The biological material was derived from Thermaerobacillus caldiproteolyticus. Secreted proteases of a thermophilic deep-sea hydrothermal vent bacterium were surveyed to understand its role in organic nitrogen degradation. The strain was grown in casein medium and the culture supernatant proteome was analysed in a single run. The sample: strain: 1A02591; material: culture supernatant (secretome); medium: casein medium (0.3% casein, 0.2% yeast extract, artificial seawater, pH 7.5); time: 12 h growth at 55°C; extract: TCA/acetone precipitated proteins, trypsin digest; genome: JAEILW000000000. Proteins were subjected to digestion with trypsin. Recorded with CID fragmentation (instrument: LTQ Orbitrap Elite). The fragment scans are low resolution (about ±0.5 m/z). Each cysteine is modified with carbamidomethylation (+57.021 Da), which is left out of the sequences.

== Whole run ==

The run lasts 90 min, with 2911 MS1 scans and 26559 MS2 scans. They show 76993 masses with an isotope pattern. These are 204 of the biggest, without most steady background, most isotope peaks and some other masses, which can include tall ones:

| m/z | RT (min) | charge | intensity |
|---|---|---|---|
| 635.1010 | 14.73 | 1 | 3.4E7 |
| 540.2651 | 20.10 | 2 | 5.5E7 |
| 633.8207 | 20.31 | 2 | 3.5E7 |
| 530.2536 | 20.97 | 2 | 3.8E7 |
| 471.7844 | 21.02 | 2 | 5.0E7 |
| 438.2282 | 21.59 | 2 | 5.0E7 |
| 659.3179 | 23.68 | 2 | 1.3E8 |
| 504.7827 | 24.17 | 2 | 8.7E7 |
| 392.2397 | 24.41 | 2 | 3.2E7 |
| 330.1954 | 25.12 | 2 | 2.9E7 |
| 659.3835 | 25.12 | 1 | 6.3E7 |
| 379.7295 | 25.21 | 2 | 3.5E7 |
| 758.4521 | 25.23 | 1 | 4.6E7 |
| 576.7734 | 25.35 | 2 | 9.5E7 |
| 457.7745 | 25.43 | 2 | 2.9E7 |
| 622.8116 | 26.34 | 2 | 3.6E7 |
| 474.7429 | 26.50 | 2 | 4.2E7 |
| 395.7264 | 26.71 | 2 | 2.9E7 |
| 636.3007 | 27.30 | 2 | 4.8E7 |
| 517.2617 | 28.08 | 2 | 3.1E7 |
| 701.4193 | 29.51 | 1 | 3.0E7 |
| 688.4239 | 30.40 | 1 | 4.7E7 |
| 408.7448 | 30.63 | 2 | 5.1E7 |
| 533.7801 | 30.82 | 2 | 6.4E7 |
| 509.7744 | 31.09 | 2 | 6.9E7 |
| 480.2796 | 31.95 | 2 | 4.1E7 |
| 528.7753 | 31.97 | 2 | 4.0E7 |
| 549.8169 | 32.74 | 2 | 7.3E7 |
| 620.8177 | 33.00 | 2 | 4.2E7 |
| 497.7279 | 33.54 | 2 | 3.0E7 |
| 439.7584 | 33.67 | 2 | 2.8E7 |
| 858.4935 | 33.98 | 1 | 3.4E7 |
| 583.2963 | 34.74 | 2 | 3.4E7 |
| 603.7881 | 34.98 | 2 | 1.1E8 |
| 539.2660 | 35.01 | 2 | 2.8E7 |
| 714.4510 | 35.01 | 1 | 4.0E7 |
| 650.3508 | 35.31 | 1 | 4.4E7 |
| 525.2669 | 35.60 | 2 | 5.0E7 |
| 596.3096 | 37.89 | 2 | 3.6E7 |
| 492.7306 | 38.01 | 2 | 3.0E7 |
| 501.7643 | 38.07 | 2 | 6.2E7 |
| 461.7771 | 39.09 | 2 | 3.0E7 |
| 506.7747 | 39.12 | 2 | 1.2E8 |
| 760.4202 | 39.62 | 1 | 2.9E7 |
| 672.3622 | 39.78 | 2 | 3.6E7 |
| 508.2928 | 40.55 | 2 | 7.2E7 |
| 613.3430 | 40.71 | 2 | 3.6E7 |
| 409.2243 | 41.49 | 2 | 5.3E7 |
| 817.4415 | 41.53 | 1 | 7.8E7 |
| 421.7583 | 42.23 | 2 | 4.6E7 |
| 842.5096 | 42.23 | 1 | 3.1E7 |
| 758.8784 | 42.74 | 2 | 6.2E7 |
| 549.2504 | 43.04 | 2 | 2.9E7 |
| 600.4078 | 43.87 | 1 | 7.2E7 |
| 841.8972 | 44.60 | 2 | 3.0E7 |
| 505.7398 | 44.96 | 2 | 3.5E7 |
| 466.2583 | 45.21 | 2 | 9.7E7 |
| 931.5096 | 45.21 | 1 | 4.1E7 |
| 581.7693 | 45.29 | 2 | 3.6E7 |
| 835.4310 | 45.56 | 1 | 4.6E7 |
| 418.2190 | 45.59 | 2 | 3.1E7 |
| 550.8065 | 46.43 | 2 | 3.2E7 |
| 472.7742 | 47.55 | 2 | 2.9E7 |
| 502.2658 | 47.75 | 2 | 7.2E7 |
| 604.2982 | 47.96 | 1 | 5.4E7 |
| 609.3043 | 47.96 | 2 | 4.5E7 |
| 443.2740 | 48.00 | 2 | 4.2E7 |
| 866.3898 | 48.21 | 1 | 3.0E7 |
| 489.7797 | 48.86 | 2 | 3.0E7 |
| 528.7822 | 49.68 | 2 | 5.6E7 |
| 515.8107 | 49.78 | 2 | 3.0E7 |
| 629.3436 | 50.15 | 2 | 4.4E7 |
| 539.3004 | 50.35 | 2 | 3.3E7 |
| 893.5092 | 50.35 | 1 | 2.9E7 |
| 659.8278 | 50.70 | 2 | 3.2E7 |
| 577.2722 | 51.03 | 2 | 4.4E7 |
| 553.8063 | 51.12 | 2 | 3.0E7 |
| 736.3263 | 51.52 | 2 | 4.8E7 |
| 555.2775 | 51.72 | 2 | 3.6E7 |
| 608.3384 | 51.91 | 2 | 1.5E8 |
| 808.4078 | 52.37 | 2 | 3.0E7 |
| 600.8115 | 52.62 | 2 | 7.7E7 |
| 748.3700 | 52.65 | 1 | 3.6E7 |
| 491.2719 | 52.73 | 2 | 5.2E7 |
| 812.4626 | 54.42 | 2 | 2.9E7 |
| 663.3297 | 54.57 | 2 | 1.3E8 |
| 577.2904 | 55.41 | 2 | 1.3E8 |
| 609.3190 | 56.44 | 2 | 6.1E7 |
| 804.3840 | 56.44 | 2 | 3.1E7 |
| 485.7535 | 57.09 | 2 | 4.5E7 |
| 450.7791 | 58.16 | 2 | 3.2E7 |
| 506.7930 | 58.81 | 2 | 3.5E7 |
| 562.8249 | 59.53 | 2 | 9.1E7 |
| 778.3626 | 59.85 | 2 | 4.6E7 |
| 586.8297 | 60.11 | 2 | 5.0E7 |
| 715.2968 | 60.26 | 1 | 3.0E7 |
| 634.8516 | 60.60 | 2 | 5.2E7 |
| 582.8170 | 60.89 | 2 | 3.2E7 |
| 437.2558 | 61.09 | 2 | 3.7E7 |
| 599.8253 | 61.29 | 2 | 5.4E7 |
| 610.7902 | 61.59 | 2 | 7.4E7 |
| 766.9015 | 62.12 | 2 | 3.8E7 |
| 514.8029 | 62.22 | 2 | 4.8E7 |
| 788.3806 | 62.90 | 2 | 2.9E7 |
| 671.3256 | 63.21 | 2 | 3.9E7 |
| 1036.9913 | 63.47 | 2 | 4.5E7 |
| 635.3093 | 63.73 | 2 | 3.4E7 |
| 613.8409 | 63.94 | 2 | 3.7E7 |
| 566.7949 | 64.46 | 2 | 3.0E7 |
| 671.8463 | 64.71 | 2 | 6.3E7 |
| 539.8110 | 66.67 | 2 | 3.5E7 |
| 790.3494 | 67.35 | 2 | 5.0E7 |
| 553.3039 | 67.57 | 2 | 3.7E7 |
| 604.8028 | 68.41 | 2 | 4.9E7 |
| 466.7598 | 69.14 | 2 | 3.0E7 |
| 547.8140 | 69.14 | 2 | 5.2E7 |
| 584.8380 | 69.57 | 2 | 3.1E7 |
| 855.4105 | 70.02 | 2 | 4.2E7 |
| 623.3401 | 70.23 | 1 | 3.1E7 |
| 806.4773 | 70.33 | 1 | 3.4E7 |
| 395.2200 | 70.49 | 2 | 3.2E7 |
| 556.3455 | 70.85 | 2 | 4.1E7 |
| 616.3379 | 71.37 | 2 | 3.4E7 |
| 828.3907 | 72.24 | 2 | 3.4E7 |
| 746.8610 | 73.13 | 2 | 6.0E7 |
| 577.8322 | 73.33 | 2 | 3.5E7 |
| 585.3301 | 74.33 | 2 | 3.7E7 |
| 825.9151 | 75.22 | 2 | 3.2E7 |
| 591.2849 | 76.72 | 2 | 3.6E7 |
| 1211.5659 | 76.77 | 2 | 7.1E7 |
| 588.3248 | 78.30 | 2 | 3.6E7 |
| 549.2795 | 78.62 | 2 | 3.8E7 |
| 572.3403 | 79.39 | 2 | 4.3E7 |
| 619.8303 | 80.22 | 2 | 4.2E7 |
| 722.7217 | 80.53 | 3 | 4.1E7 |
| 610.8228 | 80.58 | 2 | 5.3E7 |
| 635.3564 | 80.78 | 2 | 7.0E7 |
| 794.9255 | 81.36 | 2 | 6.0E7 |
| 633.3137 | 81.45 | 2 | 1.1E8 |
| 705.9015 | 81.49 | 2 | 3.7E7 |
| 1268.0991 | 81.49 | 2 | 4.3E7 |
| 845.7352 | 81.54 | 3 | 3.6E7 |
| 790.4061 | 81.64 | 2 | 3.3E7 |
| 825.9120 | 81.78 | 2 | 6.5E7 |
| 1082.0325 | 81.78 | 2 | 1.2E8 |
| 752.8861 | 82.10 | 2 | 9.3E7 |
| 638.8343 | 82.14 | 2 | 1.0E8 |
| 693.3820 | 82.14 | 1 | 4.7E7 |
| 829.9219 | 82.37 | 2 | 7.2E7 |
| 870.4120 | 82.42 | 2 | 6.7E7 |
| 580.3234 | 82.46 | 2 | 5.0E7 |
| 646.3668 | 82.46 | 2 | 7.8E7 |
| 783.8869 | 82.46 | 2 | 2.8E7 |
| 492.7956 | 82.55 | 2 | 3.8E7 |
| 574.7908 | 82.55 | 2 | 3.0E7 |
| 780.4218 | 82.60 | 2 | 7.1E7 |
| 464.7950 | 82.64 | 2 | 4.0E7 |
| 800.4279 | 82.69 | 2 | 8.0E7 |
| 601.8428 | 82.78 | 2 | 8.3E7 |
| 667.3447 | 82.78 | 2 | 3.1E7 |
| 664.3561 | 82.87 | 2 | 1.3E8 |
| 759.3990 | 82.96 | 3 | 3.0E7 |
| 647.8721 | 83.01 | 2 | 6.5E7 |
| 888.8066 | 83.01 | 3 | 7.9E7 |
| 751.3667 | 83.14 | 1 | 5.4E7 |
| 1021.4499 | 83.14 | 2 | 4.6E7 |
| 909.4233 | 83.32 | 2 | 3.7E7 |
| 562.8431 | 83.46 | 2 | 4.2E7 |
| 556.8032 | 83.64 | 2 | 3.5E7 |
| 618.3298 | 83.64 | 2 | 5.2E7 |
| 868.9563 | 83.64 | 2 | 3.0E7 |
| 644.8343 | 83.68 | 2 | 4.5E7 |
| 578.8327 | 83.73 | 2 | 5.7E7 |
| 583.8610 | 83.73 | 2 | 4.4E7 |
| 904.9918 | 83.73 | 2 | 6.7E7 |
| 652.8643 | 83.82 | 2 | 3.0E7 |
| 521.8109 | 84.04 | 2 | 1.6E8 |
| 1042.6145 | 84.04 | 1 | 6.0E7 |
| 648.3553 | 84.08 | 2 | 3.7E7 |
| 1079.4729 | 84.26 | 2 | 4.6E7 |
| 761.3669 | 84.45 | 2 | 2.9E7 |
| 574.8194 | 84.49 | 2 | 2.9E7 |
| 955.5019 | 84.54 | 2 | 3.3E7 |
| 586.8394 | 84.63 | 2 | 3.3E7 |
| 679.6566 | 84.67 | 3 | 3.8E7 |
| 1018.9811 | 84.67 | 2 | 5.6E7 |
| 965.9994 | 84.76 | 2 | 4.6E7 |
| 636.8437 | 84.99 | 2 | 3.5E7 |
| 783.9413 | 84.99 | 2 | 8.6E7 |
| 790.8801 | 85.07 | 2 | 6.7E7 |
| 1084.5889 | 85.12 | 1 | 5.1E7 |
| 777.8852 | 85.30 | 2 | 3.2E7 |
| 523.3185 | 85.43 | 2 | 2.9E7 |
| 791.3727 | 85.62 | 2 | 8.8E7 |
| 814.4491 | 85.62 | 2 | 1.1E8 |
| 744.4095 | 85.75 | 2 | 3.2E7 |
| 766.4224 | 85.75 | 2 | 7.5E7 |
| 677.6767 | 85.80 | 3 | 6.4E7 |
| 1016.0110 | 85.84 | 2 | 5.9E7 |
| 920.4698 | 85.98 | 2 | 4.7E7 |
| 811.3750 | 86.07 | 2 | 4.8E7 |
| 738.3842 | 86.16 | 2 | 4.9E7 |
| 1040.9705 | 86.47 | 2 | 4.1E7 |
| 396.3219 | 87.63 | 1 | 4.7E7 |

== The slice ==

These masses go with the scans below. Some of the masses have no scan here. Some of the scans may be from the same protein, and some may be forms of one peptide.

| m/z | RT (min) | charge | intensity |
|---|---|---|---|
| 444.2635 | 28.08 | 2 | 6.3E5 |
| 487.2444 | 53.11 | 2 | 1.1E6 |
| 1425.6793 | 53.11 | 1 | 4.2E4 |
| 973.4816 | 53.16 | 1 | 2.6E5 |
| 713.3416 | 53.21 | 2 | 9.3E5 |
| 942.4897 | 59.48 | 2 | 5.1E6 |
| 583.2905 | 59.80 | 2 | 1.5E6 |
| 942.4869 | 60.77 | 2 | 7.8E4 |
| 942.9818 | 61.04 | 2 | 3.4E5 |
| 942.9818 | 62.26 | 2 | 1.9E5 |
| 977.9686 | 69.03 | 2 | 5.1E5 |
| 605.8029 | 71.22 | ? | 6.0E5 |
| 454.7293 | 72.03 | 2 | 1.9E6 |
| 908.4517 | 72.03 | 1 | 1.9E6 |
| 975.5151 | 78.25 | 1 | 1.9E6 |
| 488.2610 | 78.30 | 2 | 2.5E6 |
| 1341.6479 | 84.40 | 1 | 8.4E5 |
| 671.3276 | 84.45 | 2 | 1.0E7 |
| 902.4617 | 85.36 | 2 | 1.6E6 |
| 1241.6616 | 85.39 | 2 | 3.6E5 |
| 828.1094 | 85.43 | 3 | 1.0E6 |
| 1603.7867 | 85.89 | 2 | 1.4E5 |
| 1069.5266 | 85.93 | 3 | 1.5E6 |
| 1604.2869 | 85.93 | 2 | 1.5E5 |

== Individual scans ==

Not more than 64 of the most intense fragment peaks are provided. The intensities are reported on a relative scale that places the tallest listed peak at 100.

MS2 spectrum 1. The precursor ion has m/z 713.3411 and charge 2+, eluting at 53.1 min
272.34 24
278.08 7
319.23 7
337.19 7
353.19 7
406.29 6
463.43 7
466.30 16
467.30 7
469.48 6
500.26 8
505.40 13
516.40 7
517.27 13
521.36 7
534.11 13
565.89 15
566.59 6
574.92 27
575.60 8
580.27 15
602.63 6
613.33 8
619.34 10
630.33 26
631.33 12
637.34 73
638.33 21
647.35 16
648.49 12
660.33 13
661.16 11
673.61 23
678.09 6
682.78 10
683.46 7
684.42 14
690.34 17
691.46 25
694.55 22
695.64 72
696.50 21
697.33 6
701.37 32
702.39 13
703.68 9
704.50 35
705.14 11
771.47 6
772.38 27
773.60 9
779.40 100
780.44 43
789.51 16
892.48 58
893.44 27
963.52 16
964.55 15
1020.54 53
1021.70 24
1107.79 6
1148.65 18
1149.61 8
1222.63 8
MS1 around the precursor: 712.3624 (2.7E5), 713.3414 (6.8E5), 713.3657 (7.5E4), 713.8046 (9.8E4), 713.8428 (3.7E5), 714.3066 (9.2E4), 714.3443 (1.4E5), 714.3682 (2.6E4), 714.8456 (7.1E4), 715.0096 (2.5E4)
Explained peaks: y3 +DGK (319.23) | y4 +F (466.30) | y5 +N (580.27) | y6 +G (637.34) | y8 +AA (779.40) | y9 +L (892.48) | y10 +A (963.52) | y11 +G (1020.54) | y12 +Q (1148.65) | y12(2+) (574.92) | b2 +YN (278.08) | b3 +Q (406.29) | b6 +GAL (647.35) | b8 +AA (789.51) | b12 (1222.63) | y7-18 (690.34) | b5-18 (516.40) | b5-17 (517.27) | b6-17 (630.33) | b7-17 (701.37) | b8-18 (771.47) | b8-17 (772.38) | a6 or y6-18 (619.34) | precursor-18(2+) (704.50) | y4 M+1 (467.30) | b6-17 M+1 (631.33) | y6 M+1 (638.33) | b7-17 M+1 (702.39) | y8 M+1 (780.44) | y9 M+1 (893.44) | y11 M+1 (1021.70) | y12 M+1 (1149.61)
Proposed peptide: YNQGALAAGNFDGK
Reliability: confident, 99%
Protein: Multiple sugar transport system substrate-binding protein (HNR31_001587, A0A7V9Z6D5, Thermaerobacillus caldiproteolyticus)

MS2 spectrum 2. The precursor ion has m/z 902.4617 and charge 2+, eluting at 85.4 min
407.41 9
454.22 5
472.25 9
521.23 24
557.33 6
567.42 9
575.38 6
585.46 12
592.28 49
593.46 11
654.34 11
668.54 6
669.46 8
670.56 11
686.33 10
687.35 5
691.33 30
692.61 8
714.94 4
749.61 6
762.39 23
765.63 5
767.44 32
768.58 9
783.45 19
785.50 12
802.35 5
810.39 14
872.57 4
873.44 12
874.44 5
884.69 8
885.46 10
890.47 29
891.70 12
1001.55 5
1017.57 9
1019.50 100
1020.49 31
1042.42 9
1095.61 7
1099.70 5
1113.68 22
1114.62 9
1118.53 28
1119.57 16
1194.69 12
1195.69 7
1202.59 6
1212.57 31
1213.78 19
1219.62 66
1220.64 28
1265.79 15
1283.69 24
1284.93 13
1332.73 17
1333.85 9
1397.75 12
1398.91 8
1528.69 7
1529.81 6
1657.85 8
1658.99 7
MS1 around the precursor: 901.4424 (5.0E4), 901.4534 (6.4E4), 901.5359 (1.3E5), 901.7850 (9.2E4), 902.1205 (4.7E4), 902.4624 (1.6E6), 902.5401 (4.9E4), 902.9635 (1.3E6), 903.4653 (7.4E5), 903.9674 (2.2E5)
Explained peaks: y4 (521.23) | y5 +A (592.28) | y6 +V (691.33) | y7 +A (762.39) | y8 +Q (890.47) | y9 +E (1019.50) | y10 +V (1118.53) | y11 +T (1219.62) | y12 +I (1332.73) | y15(2+) +TGE (810.39) | b5 (472.25) | b6 +I (585.46) | b7 +T (686.33) | b8 +V (785.50) | b10 +EQ (1042.42) | b11 +A (1113.68) | b12 +V (1212.57) | b13 +A (1283.69) | b14 +N (1397.75) | b15 +M (1528.69) | b16 +E (1657.85) | y5-17 (575.38) | y8-18 (872.57) | y8-17 (873.44) | y9-18 (1001.55) | y11-17 (1202.59) | b5-18 (454.22) | b6-18 (567.42) | b7-18 (668.54) | b8-18 (767.44) | b11-18 (1095.61) | b12-18 (1194.69) | a6 (557.33) | y5 M+1 (593.46) | b7 M+1 (687.35) | b8-18 M+1 (768.58) | y8-17 M+1 (874.44) | y9 M+1 (1020.49) | b11 M+1 (1114.62) | y10 M+1 (1119.57) | y11 M+1 (1220.64) | y12 M+1 (1333.85) | b14 M+1 (1398.91) | b15 M+1 (1529.81) | b16 M+1 (1658.99)
Proposed peptide: AITGEITVEQAVANMEK
Reliability: confident, 99%
Protein: Multiple sugar transport system substrate-binding protein (HNR31_001587, A0A7V9Z6D5, Thermaerobacillus caldiproteolyticus)

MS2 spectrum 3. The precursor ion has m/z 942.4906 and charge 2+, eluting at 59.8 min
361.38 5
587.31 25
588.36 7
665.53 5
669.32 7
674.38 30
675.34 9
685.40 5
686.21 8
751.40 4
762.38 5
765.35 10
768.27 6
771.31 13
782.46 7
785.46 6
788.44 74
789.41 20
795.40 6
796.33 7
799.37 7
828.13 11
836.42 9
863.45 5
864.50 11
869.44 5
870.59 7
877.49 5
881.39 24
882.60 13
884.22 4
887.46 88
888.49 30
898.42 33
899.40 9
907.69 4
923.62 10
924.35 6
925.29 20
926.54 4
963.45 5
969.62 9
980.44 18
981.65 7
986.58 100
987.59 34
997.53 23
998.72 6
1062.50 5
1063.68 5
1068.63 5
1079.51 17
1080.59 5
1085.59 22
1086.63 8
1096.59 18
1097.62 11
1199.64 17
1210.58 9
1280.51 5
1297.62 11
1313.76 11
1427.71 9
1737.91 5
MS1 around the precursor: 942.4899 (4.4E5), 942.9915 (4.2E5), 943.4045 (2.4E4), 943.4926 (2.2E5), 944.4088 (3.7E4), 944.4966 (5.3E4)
Explained peaks: y3 +TIK (361.38) | y5 +PE (587.31) | y6 +S (674.38) | y7 +N (788.44) | y8 +V (887.46) | y9 +V (986.58) | y10 +V (1085.59) | y11 +N (1199.64) | y12 +N (1313.76) | y13 +N (1427.71) | y15(2+) +DE (836.42) | b6 (685.40) | b7 +N (799.37) | b8 +V (898.42) | b9 +V (997.53) | b10 +V (1096.59) | b11 +N (1210.58) | b12 +S (1297.62) | b16 (1737.91) | y8-18 (869.44) | b7-17 (782.46) | b8-17 (881.39) | b9-17 (980.44) | b10-17 (1079.51) | b12-17 (1280.51) | a7 or y7-17 (771.31) | y5 M+1 (588.36) | y6 M+1 (675.34) | y7 M+1 (789.41) | y8 M+1 (888.49) | b8 M+1 (899.40) | y9 M+1 (987.59) | b9 M+1 (998.72) | b10-17 M+1 (1080.59) | y10 M+1 (1086.63) | b10 M+1 (1097.62)
Proposed peptide: IVDENNNVVVNSPETIK
Reliability: confident, 99%
Protein: Multiple sugar transport system substrate-binding protein (HNR31_001587, A0A7V9Z6D5, Thermaerobacillus caldiproteolyticus)

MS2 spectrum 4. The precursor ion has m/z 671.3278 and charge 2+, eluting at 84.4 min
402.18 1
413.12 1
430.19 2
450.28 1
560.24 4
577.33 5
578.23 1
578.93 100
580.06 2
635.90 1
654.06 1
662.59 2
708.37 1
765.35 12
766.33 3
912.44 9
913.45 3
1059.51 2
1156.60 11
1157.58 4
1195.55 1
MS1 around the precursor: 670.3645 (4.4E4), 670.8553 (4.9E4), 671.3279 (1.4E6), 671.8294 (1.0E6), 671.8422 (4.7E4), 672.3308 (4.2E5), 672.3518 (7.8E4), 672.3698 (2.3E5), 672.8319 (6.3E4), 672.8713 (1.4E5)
Explained peaks: y4 (450.28) | y7 +GEE (765.35) | y8 +F (912.44) | y10 +PF (1156.60) | y10(2+) (578.93) | b4 (430.19) | b5 +F (577.33) | b11 (1195.55) | b5-17 (560.24) | b5 M+1 (578.23) | y7 M+1 (766.33) | y8 M+1 (913.45) | y10 M+1 (1157.58)
Proposed peptide: ANPFFGEEGFVK
Reliability: confident, 99%
Protein: Multiple sugar transport system substrate-binding protein (HNR31_001587, A0A7V9Z6D5, Thermaerobacillus caldiproteolyticus)

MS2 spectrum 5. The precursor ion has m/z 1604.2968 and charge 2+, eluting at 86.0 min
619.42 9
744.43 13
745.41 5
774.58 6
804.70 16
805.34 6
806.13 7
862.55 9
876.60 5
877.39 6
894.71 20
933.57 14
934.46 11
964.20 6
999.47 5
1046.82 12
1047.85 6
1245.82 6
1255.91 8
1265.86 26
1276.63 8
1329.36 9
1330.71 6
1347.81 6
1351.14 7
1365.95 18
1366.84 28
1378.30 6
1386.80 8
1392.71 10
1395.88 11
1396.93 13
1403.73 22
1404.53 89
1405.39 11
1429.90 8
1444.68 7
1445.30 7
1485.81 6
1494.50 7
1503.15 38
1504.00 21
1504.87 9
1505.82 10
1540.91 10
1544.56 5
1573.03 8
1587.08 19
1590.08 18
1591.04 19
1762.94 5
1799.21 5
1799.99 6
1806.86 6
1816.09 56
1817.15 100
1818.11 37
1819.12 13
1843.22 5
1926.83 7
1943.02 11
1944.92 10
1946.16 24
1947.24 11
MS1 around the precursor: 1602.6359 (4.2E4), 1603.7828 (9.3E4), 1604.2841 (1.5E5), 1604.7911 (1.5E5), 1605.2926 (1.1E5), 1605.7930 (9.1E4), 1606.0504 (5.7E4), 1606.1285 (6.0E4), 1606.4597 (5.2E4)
Explained peaks: y5 (619.42) | y7 +GQ (804.70) | y8 +E (933.57) | y9 +I (1046.82) | y12 +TAF (1365.95) | y14 +SH (1590.08) | y16 +PE (1816.09) | y17 +E (1944.92) | b18 (1943.02) | y12-18 (1347.81) | y14-17 (1573.03) | y16-17 (1799.21) | b12-17 (1245.82) | y13 or y27(2+) (1503.15) | y9 M+1 (1047.85) | y14 M+1 (1591.04)
Proposed peptide: SDVVPSNITTFTEPESHTAFIEGQSPFIR as its M+1 isotope
Reliability: leaning, 75%
Competing matches: SDVVPSN[+0.9840]ITTFTEPESHTAFIEGQSPFIR [doubtful, 10%]; SDVVPSNITTFTEPESHTAFIEGQ[+0.9840]SPFIR [doubtful, 5%]
Deamidation and a 13C precursor both add about 1 Da.
Protein: Multiple sugar transport system substrate-binding protein (HNR31_001587, A0A7V9Z6D5, Thermaerobacillus caldiproteolyticus)

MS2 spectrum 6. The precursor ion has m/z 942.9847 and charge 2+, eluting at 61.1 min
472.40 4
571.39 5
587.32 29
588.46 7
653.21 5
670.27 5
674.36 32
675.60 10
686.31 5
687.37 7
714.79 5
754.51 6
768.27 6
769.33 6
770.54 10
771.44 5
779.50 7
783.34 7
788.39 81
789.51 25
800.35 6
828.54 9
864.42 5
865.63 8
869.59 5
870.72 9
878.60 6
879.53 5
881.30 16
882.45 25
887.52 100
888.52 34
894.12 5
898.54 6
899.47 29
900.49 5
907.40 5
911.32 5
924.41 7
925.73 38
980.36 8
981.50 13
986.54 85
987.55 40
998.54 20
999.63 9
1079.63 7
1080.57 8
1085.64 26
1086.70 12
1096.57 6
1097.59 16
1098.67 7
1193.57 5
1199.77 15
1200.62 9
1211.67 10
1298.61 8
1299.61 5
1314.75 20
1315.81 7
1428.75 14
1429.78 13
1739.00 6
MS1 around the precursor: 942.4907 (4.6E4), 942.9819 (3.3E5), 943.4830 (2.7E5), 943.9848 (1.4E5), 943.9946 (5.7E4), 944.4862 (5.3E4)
Relative to scan 3, this peptide measures about 0.99 Da heavier. Recurring here: scan 3's y5, y6, y7, y8, y9, y10 and y11.
Explained peaks: y5 (587.32) | y6 +S (674.36) | y7 +N (788.39) | y8 +V (887.52) | y9 +V (986.54) | y10 +V (1085.64) | y11 +N (1199.77) | y12 +N[+0.9840] (1314.75) | y13 +N (1428.75) | y14(2+) +E (779.50) | b5 (571.39) | b6 +N[+0.9840] (686.31) | b7 +N (800.35) | b8 +V (899.47) | b9 +V (998.54) | b10 +V (1097.59) | b11 +N (1211.67) | b12 +S (1298.61) | b16 (1739.00) | y4-18 (472.40) | y8-18 (869.59) | b7-17 (783.34) | b8-17 (882.45) | b9-17 (981.50) | b10-18 (1079.63) | b10-17 (1080.57) | b11-18 (1193.57) | y14-18(2+) or y7-18 (770.54) | y5 M+1 (588.46) | y7 M+1 (789.51) | y8 M+1 (888.52) | b8 M+1 (900.49) | y9 M+1 (987.55) | b9 M+1 (999.63) | y10 M+1 (1086.70) | b10 M+1 (1098.67) | y11 M+1 (1200.62) | b12 M+1 (1299.61) | y12 M+1 (1315.81) | y13 M+1 (1429.78)
Proposed peptide: IVDENN[+0.9840]NVVVNSPETIK
Reliability: fairly confident, 90%
Competing matches: IVDENNN[+0.9840]VVVNSPETIK [doubtful, 10%]
Localization is not certain.
Protein: Multiple sugar transport system substrate-binding protein (HNR31_001587, A0A7V9Z6D5, Thermaerobacillus caldiproteolyticus)

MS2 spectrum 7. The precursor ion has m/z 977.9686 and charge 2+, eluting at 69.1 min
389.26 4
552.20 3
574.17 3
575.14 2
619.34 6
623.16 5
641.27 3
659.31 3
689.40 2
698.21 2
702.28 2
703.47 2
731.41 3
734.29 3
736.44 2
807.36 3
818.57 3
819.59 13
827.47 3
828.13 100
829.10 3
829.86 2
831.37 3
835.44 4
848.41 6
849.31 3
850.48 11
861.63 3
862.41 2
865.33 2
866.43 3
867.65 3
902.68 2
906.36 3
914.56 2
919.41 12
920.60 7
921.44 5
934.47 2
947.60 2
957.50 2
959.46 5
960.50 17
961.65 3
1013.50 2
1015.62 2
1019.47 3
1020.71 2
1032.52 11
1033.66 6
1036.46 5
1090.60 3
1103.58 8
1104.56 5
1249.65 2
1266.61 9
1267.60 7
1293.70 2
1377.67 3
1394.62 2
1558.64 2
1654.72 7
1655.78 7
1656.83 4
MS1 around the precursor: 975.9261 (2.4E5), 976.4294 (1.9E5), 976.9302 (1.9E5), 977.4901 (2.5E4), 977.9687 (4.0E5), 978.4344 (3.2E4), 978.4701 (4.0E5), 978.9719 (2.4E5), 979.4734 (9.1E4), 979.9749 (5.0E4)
Explained peaks: y5 (619.34) | y6 +D (734.29) | y7 +N (848.41) | y8 +A (919.41) | y9 +L (1032.52) | y10 +A (1103.58) | y10(2+) (552.20) | y11 +Y (1266.61) | y12 +Q (1394.62) | y14 +PY (1654.72) | y14(2+) (828.13) | b8 (1036.46) | y7-17 (831.37) | y12-17 (1377.67) | b6-17 (835.44) | b7-17 (906.36) | b8-17 (1019.47) | b9-17 (1090.60) | y7 M+1 (849.31) | y8 M+1 (920.60) | y9 M+1 (1033.66) | y10 M+1 (1104.56) | y11 M+1 (1267.60) | y14 M+1 (1655.78)
Proposed peptide: NWPYQYALANDKEQSK
Reliability: confident, 99%
Protein: Multiple sugar transport system substrate-binding protein (HNR31_001587, A0A7V9Z6D5, Thermaerobacillus caldiproteolyticus)

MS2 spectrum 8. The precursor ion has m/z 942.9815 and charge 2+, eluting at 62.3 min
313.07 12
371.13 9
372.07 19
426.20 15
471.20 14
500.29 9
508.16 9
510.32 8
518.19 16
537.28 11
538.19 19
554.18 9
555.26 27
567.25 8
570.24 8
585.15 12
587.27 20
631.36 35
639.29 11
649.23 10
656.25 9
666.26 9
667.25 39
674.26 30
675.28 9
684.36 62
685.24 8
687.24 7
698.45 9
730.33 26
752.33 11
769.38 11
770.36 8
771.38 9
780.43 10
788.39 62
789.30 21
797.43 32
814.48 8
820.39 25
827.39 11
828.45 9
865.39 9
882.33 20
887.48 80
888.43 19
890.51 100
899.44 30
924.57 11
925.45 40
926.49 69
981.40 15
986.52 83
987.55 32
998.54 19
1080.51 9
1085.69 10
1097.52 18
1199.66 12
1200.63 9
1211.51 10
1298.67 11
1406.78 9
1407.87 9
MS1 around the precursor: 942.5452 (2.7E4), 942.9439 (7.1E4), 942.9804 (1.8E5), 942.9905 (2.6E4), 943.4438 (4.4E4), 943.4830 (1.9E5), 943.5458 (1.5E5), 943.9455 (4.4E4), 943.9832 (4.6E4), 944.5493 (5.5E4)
Explained peaks: y5 (587.27) | y6 +S (674.26) | y7 +N (788.39) | y8 +V (887.48) | y9 +V (986.52) | y10 +V (1085.69) | y11 +N (1199.66) | b8 (899.44) | b9 +V (998.54) | b10 +V (1097.52) | b11 +N (1211.51) | b12 +S (1298.67) | y5-17 (570.24) | y7-17 (771.38) | b5-18 (554.18) | b5-17 (555.26) | b8-17 (882.33) | b9-17 (981.40) | b10-17 (1080.51) | y6 M+1 (675.28) | y7 M+1 (789.30) | y8 M+1 (888.43) | y9 M+1 (987.55) | y11 M+1 (1200.63)
Proposed peptide: IVDEN[+0.9840]NNVVVNSPETIK
Reliability: doubtful, 35%
Competing matches: IVDENNN[+0.9840]VVVNSPETIK [doubtful, 35%]; IVDENN[+0.9840]NVVVNSPETIK [doubtful, 20%]; anything else [doubtful, 10%]
Localization is not certain.
Protein: Multiple sugar transport system substrate-binding protein (HNR31_001587, A0A7V9Z6D5, Thermaerobacillus caldiproteolyticus)

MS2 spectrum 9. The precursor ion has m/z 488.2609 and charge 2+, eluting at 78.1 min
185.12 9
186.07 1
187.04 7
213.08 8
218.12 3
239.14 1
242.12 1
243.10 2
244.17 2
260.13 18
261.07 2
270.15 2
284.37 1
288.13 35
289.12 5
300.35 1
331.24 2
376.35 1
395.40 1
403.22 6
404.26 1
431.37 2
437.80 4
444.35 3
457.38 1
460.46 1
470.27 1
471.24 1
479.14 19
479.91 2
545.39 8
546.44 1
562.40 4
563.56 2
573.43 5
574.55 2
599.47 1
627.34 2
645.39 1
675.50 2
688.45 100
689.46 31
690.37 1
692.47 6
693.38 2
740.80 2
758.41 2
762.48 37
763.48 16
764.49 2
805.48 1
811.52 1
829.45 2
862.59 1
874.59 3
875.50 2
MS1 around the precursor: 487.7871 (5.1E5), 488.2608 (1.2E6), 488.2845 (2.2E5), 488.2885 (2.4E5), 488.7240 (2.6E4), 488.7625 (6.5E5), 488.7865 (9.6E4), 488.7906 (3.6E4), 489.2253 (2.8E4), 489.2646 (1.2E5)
Explained peaks: y2 +AK (218.12) | y3 +L (331.24) | y4 +L (444.35) | y5 +E (573.43) | y6 +D (688.45) | y7 +W (874.59) | y7(2+) (437.80) | b2 +TW (288.13) | b3 +D (403.22) | b2-18 (270.15) | a2 (260.13) | precursor-18(2+) (479.14) | b3 M+1 (404.26) | y5 M+1 (574.55) | y6 M+1 (689.46)
Proposed peptide: TWDELLAK
Reliability: confident, 99%
Protein: Multiple sugar transport system substrate-binding protein (HNR31_001587, A0A7V9Z6D5, Thermaerobacillus caldiproteolyticus)

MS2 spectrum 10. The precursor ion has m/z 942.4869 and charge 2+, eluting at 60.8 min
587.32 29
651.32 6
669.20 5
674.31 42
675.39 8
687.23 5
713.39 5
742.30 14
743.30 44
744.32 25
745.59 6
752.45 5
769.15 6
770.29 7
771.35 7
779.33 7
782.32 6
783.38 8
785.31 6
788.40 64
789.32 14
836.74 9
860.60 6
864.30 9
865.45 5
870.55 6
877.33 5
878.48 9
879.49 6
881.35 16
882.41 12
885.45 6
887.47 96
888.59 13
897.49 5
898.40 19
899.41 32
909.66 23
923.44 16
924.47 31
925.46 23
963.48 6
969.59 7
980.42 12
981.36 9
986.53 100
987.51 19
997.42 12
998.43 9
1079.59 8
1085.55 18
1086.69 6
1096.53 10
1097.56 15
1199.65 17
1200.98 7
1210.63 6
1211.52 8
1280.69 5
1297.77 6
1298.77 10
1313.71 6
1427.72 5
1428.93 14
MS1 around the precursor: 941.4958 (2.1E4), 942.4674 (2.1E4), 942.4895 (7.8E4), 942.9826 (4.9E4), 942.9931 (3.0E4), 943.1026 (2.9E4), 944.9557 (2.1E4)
The same precursor as scan 3. The peaks in common include scan 3's y6, y7, y8, y9, y10, y11, y12 and y13.
Explained peaks: y5 (587.32) | y6 +S (674.31) | y7 +N (788.40) | y8 +V (887.47) | y9 +V (986.53) | y10 +V (1085.55) | y11 +N (1199.65) | y12 +N (1313.71) | y13 +N (1427.72) | b8 (898.40) | b9 +V (997.42) | b10 +V (1096.53) | b11 +N (1210.63) | b12 +S (1297.77) | b7-17 (782.32) | b8-17 (881.35) | b9-17 (980.42) | b10-17 (1079.59) | b12-17 (1280.69) | y6 M+1 (675.39) | y7 M+1 (789.32) | y8 M+1 (888.59) | b9-17 M+1 (981.36) | y9 M+1 (987.51) | b9 M+1 (998.43) | y10 M+1 (1086.69)
Proposed peptide: IVDENNNVVVNSPETIK
Reliability: confident, 99%
Protein: Multiple sugar transport system substrate-binding protein (HNR31_001587, A0A7V9Z6D5, Thermaerobacillus caldiproteolyticus)

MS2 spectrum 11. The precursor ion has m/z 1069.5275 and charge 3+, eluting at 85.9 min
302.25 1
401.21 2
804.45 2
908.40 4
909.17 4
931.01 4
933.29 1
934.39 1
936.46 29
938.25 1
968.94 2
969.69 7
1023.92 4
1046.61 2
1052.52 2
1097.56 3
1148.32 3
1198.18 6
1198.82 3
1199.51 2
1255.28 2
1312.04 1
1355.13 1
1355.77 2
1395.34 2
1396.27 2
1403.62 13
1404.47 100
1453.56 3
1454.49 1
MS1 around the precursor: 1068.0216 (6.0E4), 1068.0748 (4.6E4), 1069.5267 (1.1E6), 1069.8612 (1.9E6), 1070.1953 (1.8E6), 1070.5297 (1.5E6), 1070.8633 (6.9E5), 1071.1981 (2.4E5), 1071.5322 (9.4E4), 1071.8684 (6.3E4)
Explained peaks: y7 (804.45) | y9 +IE (1046.61) | y16(2+) (908.40) | y18(2+) +TE (1023.92) | y21(2+) +TTF (1198.18) | y25(2+) (1403.62) | y25(3+) (936.46) | y26(2+) +V (1453.56) | b4 (401.21)
Proposed peptide: SDVVPSNITTFTEPESHTAFIEGQSPFIR
Reliability: fairly confident, 90%
Protein: Multiple sugar transport system substrate-binding protein (HNR31_001587, A0A7V9Z6D5, Thermaerobacillus caldiproteolyticus)

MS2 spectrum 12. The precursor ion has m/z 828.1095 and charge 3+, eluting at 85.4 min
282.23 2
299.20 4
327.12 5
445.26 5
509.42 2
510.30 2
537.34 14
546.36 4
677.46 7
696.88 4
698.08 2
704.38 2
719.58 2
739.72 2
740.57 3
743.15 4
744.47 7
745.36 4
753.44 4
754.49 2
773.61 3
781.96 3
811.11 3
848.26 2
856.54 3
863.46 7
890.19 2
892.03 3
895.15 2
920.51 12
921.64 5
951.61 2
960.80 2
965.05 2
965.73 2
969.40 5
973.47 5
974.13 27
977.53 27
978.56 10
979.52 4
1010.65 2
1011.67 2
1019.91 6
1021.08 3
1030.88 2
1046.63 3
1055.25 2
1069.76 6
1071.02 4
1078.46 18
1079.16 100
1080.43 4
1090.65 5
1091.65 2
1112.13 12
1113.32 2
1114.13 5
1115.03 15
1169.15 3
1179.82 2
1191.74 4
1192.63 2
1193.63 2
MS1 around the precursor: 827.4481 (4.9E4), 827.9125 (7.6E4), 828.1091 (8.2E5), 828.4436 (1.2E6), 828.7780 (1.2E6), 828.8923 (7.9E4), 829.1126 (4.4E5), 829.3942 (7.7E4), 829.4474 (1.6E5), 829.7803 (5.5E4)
Explained peaks: y4 (445.26) | y5 +T (546.36) | y7 +WM (863.46) | y8 +G (920.51) | y9 +G (977.53) | y10 +L (1090.65) | y11 +T (1191.74) | y22(2+) (1078.46) | y23(2+) +A (1114.13) | b6 (537.34) | b16(2+) (696.88) | b17(2+) +L (753.44) | b18(2+) +G (781.96) | b23(2+) (1055.25) | y8 M+1 (921.64) | y9 M+1 (978.56) | y10 M+1 (1091.65) | y11 M+1 (1192.63)
Proposed peptide: VGVAPLPAGDKGSAATLGGWMTAINK
Reliability: confident, 99%
Protein: Multiple sugar transport system substrate-binding protein (HNR31_001587, A0A7V9Z6D5, Thermaerobacillus caldiproteolyticus)

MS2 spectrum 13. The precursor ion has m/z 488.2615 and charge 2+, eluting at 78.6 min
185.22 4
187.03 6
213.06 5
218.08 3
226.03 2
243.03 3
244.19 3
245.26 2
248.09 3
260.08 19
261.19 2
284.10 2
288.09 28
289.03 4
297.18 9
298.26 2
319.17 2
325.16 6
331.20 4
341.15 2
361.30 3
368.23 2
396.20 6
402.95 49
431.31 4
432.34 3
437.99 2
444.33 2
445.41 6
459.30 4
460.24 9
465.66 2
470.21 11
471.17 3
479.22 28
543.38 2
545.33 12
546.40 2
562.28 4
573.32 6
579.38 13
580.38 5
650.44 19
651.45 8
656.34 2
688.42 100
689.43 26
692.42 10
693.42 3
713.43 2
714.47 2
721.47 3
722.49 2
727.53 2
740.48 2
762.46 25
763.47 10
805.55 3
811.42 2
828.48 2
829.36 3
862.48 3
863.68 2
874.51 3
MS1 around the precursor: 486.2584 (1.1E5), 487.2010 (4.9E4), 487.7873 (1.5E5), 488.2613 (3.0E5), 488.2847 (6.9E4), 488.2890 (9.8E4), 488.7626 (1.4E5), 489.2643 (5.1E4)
Same precursor as scan 9. The peaks in common include scan 9's b2, b3, y2, y3, y5, y6 and y7.
Explained peaks: y2 +AK (218.08) | y3 +L (331.20) | y5 +EL (573.32) | y6 +D (688.42) | y7 +W (874.51) | b2 +TW (288.09) | b3 +D (402.95) | b7 (829.36) | a2 (260.08) | precursor-18(2+) (479.22) | y6 M+1 (689.43)
Proposed peptide: TWDELLAK
Reliability: confident, 99%
Protein: Multiple sugar transport system substrate-binding protein (HNR31_001587, A0A7V9Z6D5, Thermaerobacillus caldiproteolyticus)

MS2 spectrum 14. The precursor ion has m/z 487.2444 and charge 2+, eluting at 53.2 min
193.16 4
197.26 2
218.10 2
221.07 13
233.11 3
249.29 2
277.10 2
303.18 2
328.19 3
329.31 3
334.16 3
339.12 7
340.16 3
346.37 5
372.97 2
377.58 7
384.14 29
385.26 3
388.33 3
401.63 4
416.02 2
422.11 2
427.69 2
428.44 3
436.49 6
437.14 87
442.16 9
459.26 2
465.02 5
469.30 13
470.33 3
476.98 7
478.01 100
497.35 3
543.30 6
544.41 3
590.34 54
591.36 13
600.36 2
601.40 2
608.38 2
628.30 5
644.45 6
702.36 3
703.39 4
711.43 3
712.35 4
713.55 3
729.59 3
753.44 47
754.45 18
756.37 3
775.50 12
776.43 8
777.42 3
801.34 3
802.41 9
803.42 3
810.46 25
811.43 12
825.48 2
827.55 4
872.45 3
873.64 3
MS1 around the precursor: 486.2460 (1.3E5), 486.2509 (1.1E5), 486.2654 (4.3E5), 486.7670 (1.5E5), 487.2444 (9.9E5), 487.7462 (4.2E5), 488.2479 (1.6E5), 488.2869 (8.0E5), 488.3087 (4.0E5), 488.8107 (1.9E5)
Explained peaks: y2 +AK (218.10) | y3 +Q (346.37) | y5 +LM (590.34) | y6 +Y (753.44) | y7 +G (810.46) | b2 +YG (221.07) | b3 +Y (384.14) | b4 +L (497.35) | b5 +M (628.30) | b6 +Q (756.37) | y3-18 (328.19) | y4-18 (459.26) | a2 (193.16) | a4 (469.30) | precursor-18(2+) (478.01) | b3 M+1 (385.26) | y5 M+1 (591.36) | y6 M+1 (754.45) | y7 M+1 (811.43)
Proposed peptide: YGYLMQAK
Reliability: confident, 99%
Protein: Multiple sugar transport system substrate-binding protein (HNR31_001587, A0A7V9Z6D5, Thermaerobacillus caldiproteolyticus)

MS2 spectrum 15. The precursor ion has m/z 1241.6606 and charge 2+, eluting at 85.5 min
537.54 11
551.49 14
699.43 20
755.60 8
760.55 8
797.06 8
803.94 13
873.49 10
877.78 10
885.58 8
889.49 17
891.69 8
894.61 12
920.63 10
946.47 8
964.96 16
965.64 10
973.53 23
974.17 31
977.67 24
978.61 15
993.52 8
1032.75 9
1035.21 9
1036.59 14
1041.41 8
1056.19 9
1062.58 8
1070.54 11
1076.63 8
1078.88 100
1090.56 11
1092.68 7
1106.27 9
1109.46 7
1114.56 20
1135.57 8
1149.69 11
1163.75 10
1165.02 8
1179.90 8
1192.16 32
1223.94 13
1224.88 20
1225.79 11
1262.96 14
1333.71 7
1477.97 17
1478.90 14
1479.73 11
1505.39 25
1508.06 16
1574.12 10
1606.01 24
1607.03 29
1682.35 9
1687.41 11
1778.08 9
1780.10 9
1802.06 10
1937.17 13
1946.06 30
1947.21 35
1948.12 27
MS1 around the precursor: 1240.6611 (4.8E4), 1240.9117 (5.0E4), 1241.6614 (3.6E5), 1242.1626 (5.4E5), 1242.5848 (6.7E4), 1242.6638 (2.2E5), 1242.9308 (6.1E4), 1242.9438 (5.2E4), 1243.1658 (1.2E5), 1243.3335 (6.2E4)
The same neutral mass as scan 12, in a different charge state and at about the same time. Shared peaks include scan 12's b6, y8, y9, y10, y22(2+) and y23(2+).
Explained peaks: y8 (920.63) | y9 +G (977.67) | y10 +L (1090.56) | y12 +AT (1262.96) | y13 +A (1333.71) | y15 +GS (1477.97) | y16 +K (1606.01) | y18 +GD (1778.08) | y20 +PA (1946.06) | y22(2+) +PL (1078.88) | y23(2+) +A (1114.56) | y24(2+) +V (1163.75) | y25(2+) +G (1192.16) | b6 (537.54) | b10 (877.78) | b12 +KG (1062.58) | b13 +S (1149.69) | b21 (1937.17) | y9 M+1 (978.61) | y15 M+1 (1478.90) | y16 M+1 (1607.03) | y20 M+1 (1947.21)
Proposed peptide: VGVAPLPAGDKGSAATLGGWMTAINK
Reliability: confident, 99%
Protein: Multiple sugar transport system substrate-binding protein (HNR31_001587, A0A7V9Z6D5, Thermaerobacillus caldiproteolyticus)

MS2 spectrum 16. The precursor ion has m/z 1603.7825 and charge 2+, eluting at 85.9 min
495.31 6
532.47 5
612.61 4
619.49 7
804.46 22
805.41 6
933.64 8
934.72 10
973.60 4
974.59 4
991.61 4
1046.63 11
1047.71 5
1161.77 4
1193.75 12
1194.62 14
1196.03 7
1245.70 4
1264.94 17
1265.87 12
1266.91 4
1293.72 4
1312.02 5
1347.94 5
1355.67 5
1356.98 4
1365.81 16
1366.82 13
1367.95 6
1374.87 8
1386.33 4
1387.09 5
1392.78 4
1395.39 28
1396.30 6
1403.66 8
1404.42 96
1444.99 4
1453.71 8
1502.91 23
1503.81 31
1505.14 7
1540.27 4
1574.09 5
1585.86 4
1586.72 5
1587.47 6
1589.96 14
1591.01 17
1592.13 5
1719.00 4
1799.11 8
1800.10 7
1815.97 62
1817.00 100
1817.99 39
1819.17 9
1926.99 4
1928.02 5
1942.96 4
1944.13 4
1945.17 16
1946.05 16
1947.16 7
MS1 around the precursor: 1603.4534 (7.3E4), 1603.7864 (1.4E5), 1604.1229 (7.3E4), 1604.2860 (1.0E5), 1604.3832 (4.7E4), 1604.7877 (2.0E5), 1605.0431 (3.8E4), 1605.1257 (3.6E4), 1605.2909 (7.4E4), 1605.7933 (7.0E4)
Same neutral mass as scan 11, at another charge and at about the same time. Shared peaks include that scan's y7, y9 and y26(2+).
Explained peaks: y4 (532.47) | y5 +S (619.49) | y7 +GQ (804.46) | y8 +E (933.64) | y9 +I (1046.63) | y10 +F (1193.75) | y11 +A (1264.94) | y12 +T (1365.81) | y13 +H (1502.91) | y14 +S (1589.96) | y15 +E (1719.00) | y16 +P (1815.97) | y17 +E (1945.17) | y26(2+) (1453.71) | b11 (1161.77) | b18 (1942.96) | y12-18 (1347.94) | y16-17 (1799.11) | y17-18 (1926.99) | b12-17 (1245.70) | b13-17 (1374.87) | y7 M+1 (805.41) | y9 M+1 (1047.71) | y11 M+1 (1265.87) | y12 M+1 (1366.82) | y16-17 M+1 (1800.10) | b18 M+1 (1944.13) | y17 M+1 (1946.05)
Proposed peptide: SDVVPSNITTFTEPESHTAFIEGQSPFIR
Reliability: confident, 99%
Protein: Multiple sugar transport system substrate-binding protein (HNR31_001587, A0A7V9Z6D5, Thermaerobacillus caldiproteolyticus)

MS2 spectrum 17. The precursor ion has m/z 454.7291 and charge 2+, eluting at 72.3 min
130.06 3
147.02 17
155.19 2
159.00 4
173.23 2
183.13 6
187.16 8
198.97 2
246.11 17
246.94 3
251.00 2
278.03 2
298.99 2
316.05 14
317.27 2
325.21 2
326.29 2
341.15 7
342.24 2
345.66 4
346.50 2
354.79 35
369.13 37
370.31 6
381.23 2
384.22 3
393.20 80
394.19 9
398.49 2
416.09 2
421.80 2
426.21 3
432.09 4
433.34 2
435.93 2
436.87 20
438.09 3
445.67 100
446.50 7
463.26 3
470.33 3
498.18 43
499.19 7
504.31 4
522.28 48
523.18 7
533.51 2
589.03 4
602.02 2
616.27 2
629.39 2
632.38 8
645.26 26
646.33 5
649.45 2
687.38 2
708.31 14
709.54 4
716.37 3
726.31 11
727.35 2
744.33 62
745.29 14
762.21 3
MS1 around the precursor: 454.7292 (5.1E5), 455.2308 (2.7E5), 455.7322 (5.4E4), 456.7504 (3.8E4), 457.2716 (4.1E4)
Explained peaks: y1 +K (147.02) | y2 +V (246.11) | y3 +F (393.20) | y4 +E (522.28) | y5 +W (708.31) | y5(2+) (354.79) | b6 (762.21) | y1-17 (130.06) | y4-18 (504.31) | b2-18 (183.13) | b3-18 (369.13) | b4-18 (498.18) | b5-18 (645.26) | b6-18 (744.33) | precursor-18(2+) (445.67) | W immonium (159.00) | b3-18 M+1 (370.31) | y3 M+1 (394.19) | b4-18 M+1 (499.19) | y4 M+1 (523.18) | b5-18 M+1 (646.33) | b6-18 M+1 (745.29)
Proposed peptide: EAWEFVK
Reliability: fairly confident, 95%
Protein: Multiple sugar transport system substrate-binding protein (HNR31_001587, A0A7V9Z6D5, Thermaerobacillus caldiproteolyticus)

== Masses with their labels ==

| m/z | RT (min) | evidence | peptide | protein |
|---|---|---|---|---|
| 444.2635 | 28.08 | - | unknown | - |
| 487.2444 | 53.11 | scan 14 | YGYLMQAK | Multiple sugar transport system substrate-binding protein (A0A7V9Z6D5) |
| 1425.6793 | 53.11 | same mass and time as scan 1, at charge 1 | YNQGALAAGNFDGK | Multiple sugar transport system substrate-binding protein (A0A7V9Z6D5) |
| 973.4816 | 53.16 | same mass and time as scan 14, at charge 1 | YGYLMQAK | Multiple sugar transport system substrate-binding protein (A0A7V9Z6D5) |
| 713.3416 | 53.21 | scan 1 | YNQGALAAGNFDGK | Multiple sugar transport system substrate-binding protein (A0A7V9Z6D5) |
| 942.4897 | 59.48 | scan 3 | IVDENNNVVVNSPETIK | Multiple sugar transport system substrate-binding protein (A0A7V9Z6D5) |
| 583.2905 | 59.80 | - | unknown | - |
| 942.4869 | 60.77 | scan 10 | IVDENNNVVVNSPETIK | Multiple sugar transport system substrate-binding protein (A0A7V9Z6D5) |
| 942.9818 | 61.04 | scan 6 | IVDENN[+0.9840]NVVVNSPETIK (site uncertain) | Multiple sugar transport system substrate-binding protein (A0A7V9Z6D5) |
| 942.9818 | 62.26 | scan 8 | IVDEN[+0.9840]NNVVVNSPETIK (site uncertain) | Multiple sugar transport system substrate-binding protein (A0A7V9Z6D5) |
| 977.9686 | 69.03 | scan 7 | NWPYQYALANDKEQSK | Multiple sugar transport system substrate-binding protein (A0A7V9Z6D5) |
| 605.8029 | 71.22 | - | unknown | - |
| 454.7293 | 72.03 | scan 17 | EAWEFVK | Multiple sugar transport system substrate-binding protein (A0A7V9Z6D5) |
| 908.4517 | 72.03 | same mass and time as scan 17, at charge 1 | EAWEFVK | Multiple sugar transport system substrate-binding protein (A0A7V9Z6D5) |
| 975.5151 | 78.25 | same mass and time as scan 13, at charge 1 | TWDELLAK | Multiple sugar transport system substrate-binding protein (A0A7V9Z6D5) |
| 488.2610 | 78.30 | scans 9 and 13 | TWDELLAK | Multiple sugar transport system substrate-binding protein (A0A7V9Z6D5) |
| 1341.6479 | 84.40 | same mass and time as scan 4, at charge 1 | ANPFFGEEGFVK | Multiple sugar transport system substrate-binding protein (A0A7V9Z6D5) |
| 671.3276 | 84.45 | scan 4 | ANPFFGEEGFVK | Multiple sugar transport system substrate-binding protein (A0A7V9Z6D5) |
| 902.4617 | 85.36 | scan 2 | AITGEITVEQAVANMEK | Multiple sugar transport system substrate-binding protein (A0A7V9Z6D5) |
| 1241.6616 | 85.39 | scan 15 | VGVAPLPAGDKGSAATLGGWMTAINK | Multiple sugar transport system substrate-binding protein (A0A7V9Z6D5) |
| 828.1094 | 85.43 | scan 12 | VGVAPLPAGDKGSAATLGGWMTAINK | Multiple sugar transport system substrate-binding protein (A0A7V9Z6D5) |
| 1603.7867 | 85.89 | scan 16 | SDVVPSNITTFTEPESHTAFIEGQSPFIR | Multiple sugar transport system substrate-binding protein (A0A7V9Z6D5) |
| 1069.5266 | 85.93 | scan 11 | SDVVPSNITTFTEPESHTAFIEGQSPFIR | Multiple sugar transport system substrate-binding protein (A0A7V9Z6D5) |
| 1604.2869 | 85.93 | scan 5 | SDVVPSNITTFTEPESHTAFIEGQSPFIR as its M+1 isotope (uncertain) | Multiple sugar transport system substrate-binding protein (A0A7V9Z6D5) |

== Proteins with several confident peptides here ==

- Scans 1, 2, 3, 4, 5, 6, 7, 8, 9, 10, 11, 12, 13, 14, 15, 16 and 17: 10 peptides of Multiple sugar transport system substrate-binding protein (HNR31_001587, A0A7V9Z6D5, Thermaerobacillus caldiproteolyticus). These scans cover residues 139-152, 180-187, 199-206, 226-242, 253-297, 302-327, 334-340, 373-384 and 412-428 of its 436 residues.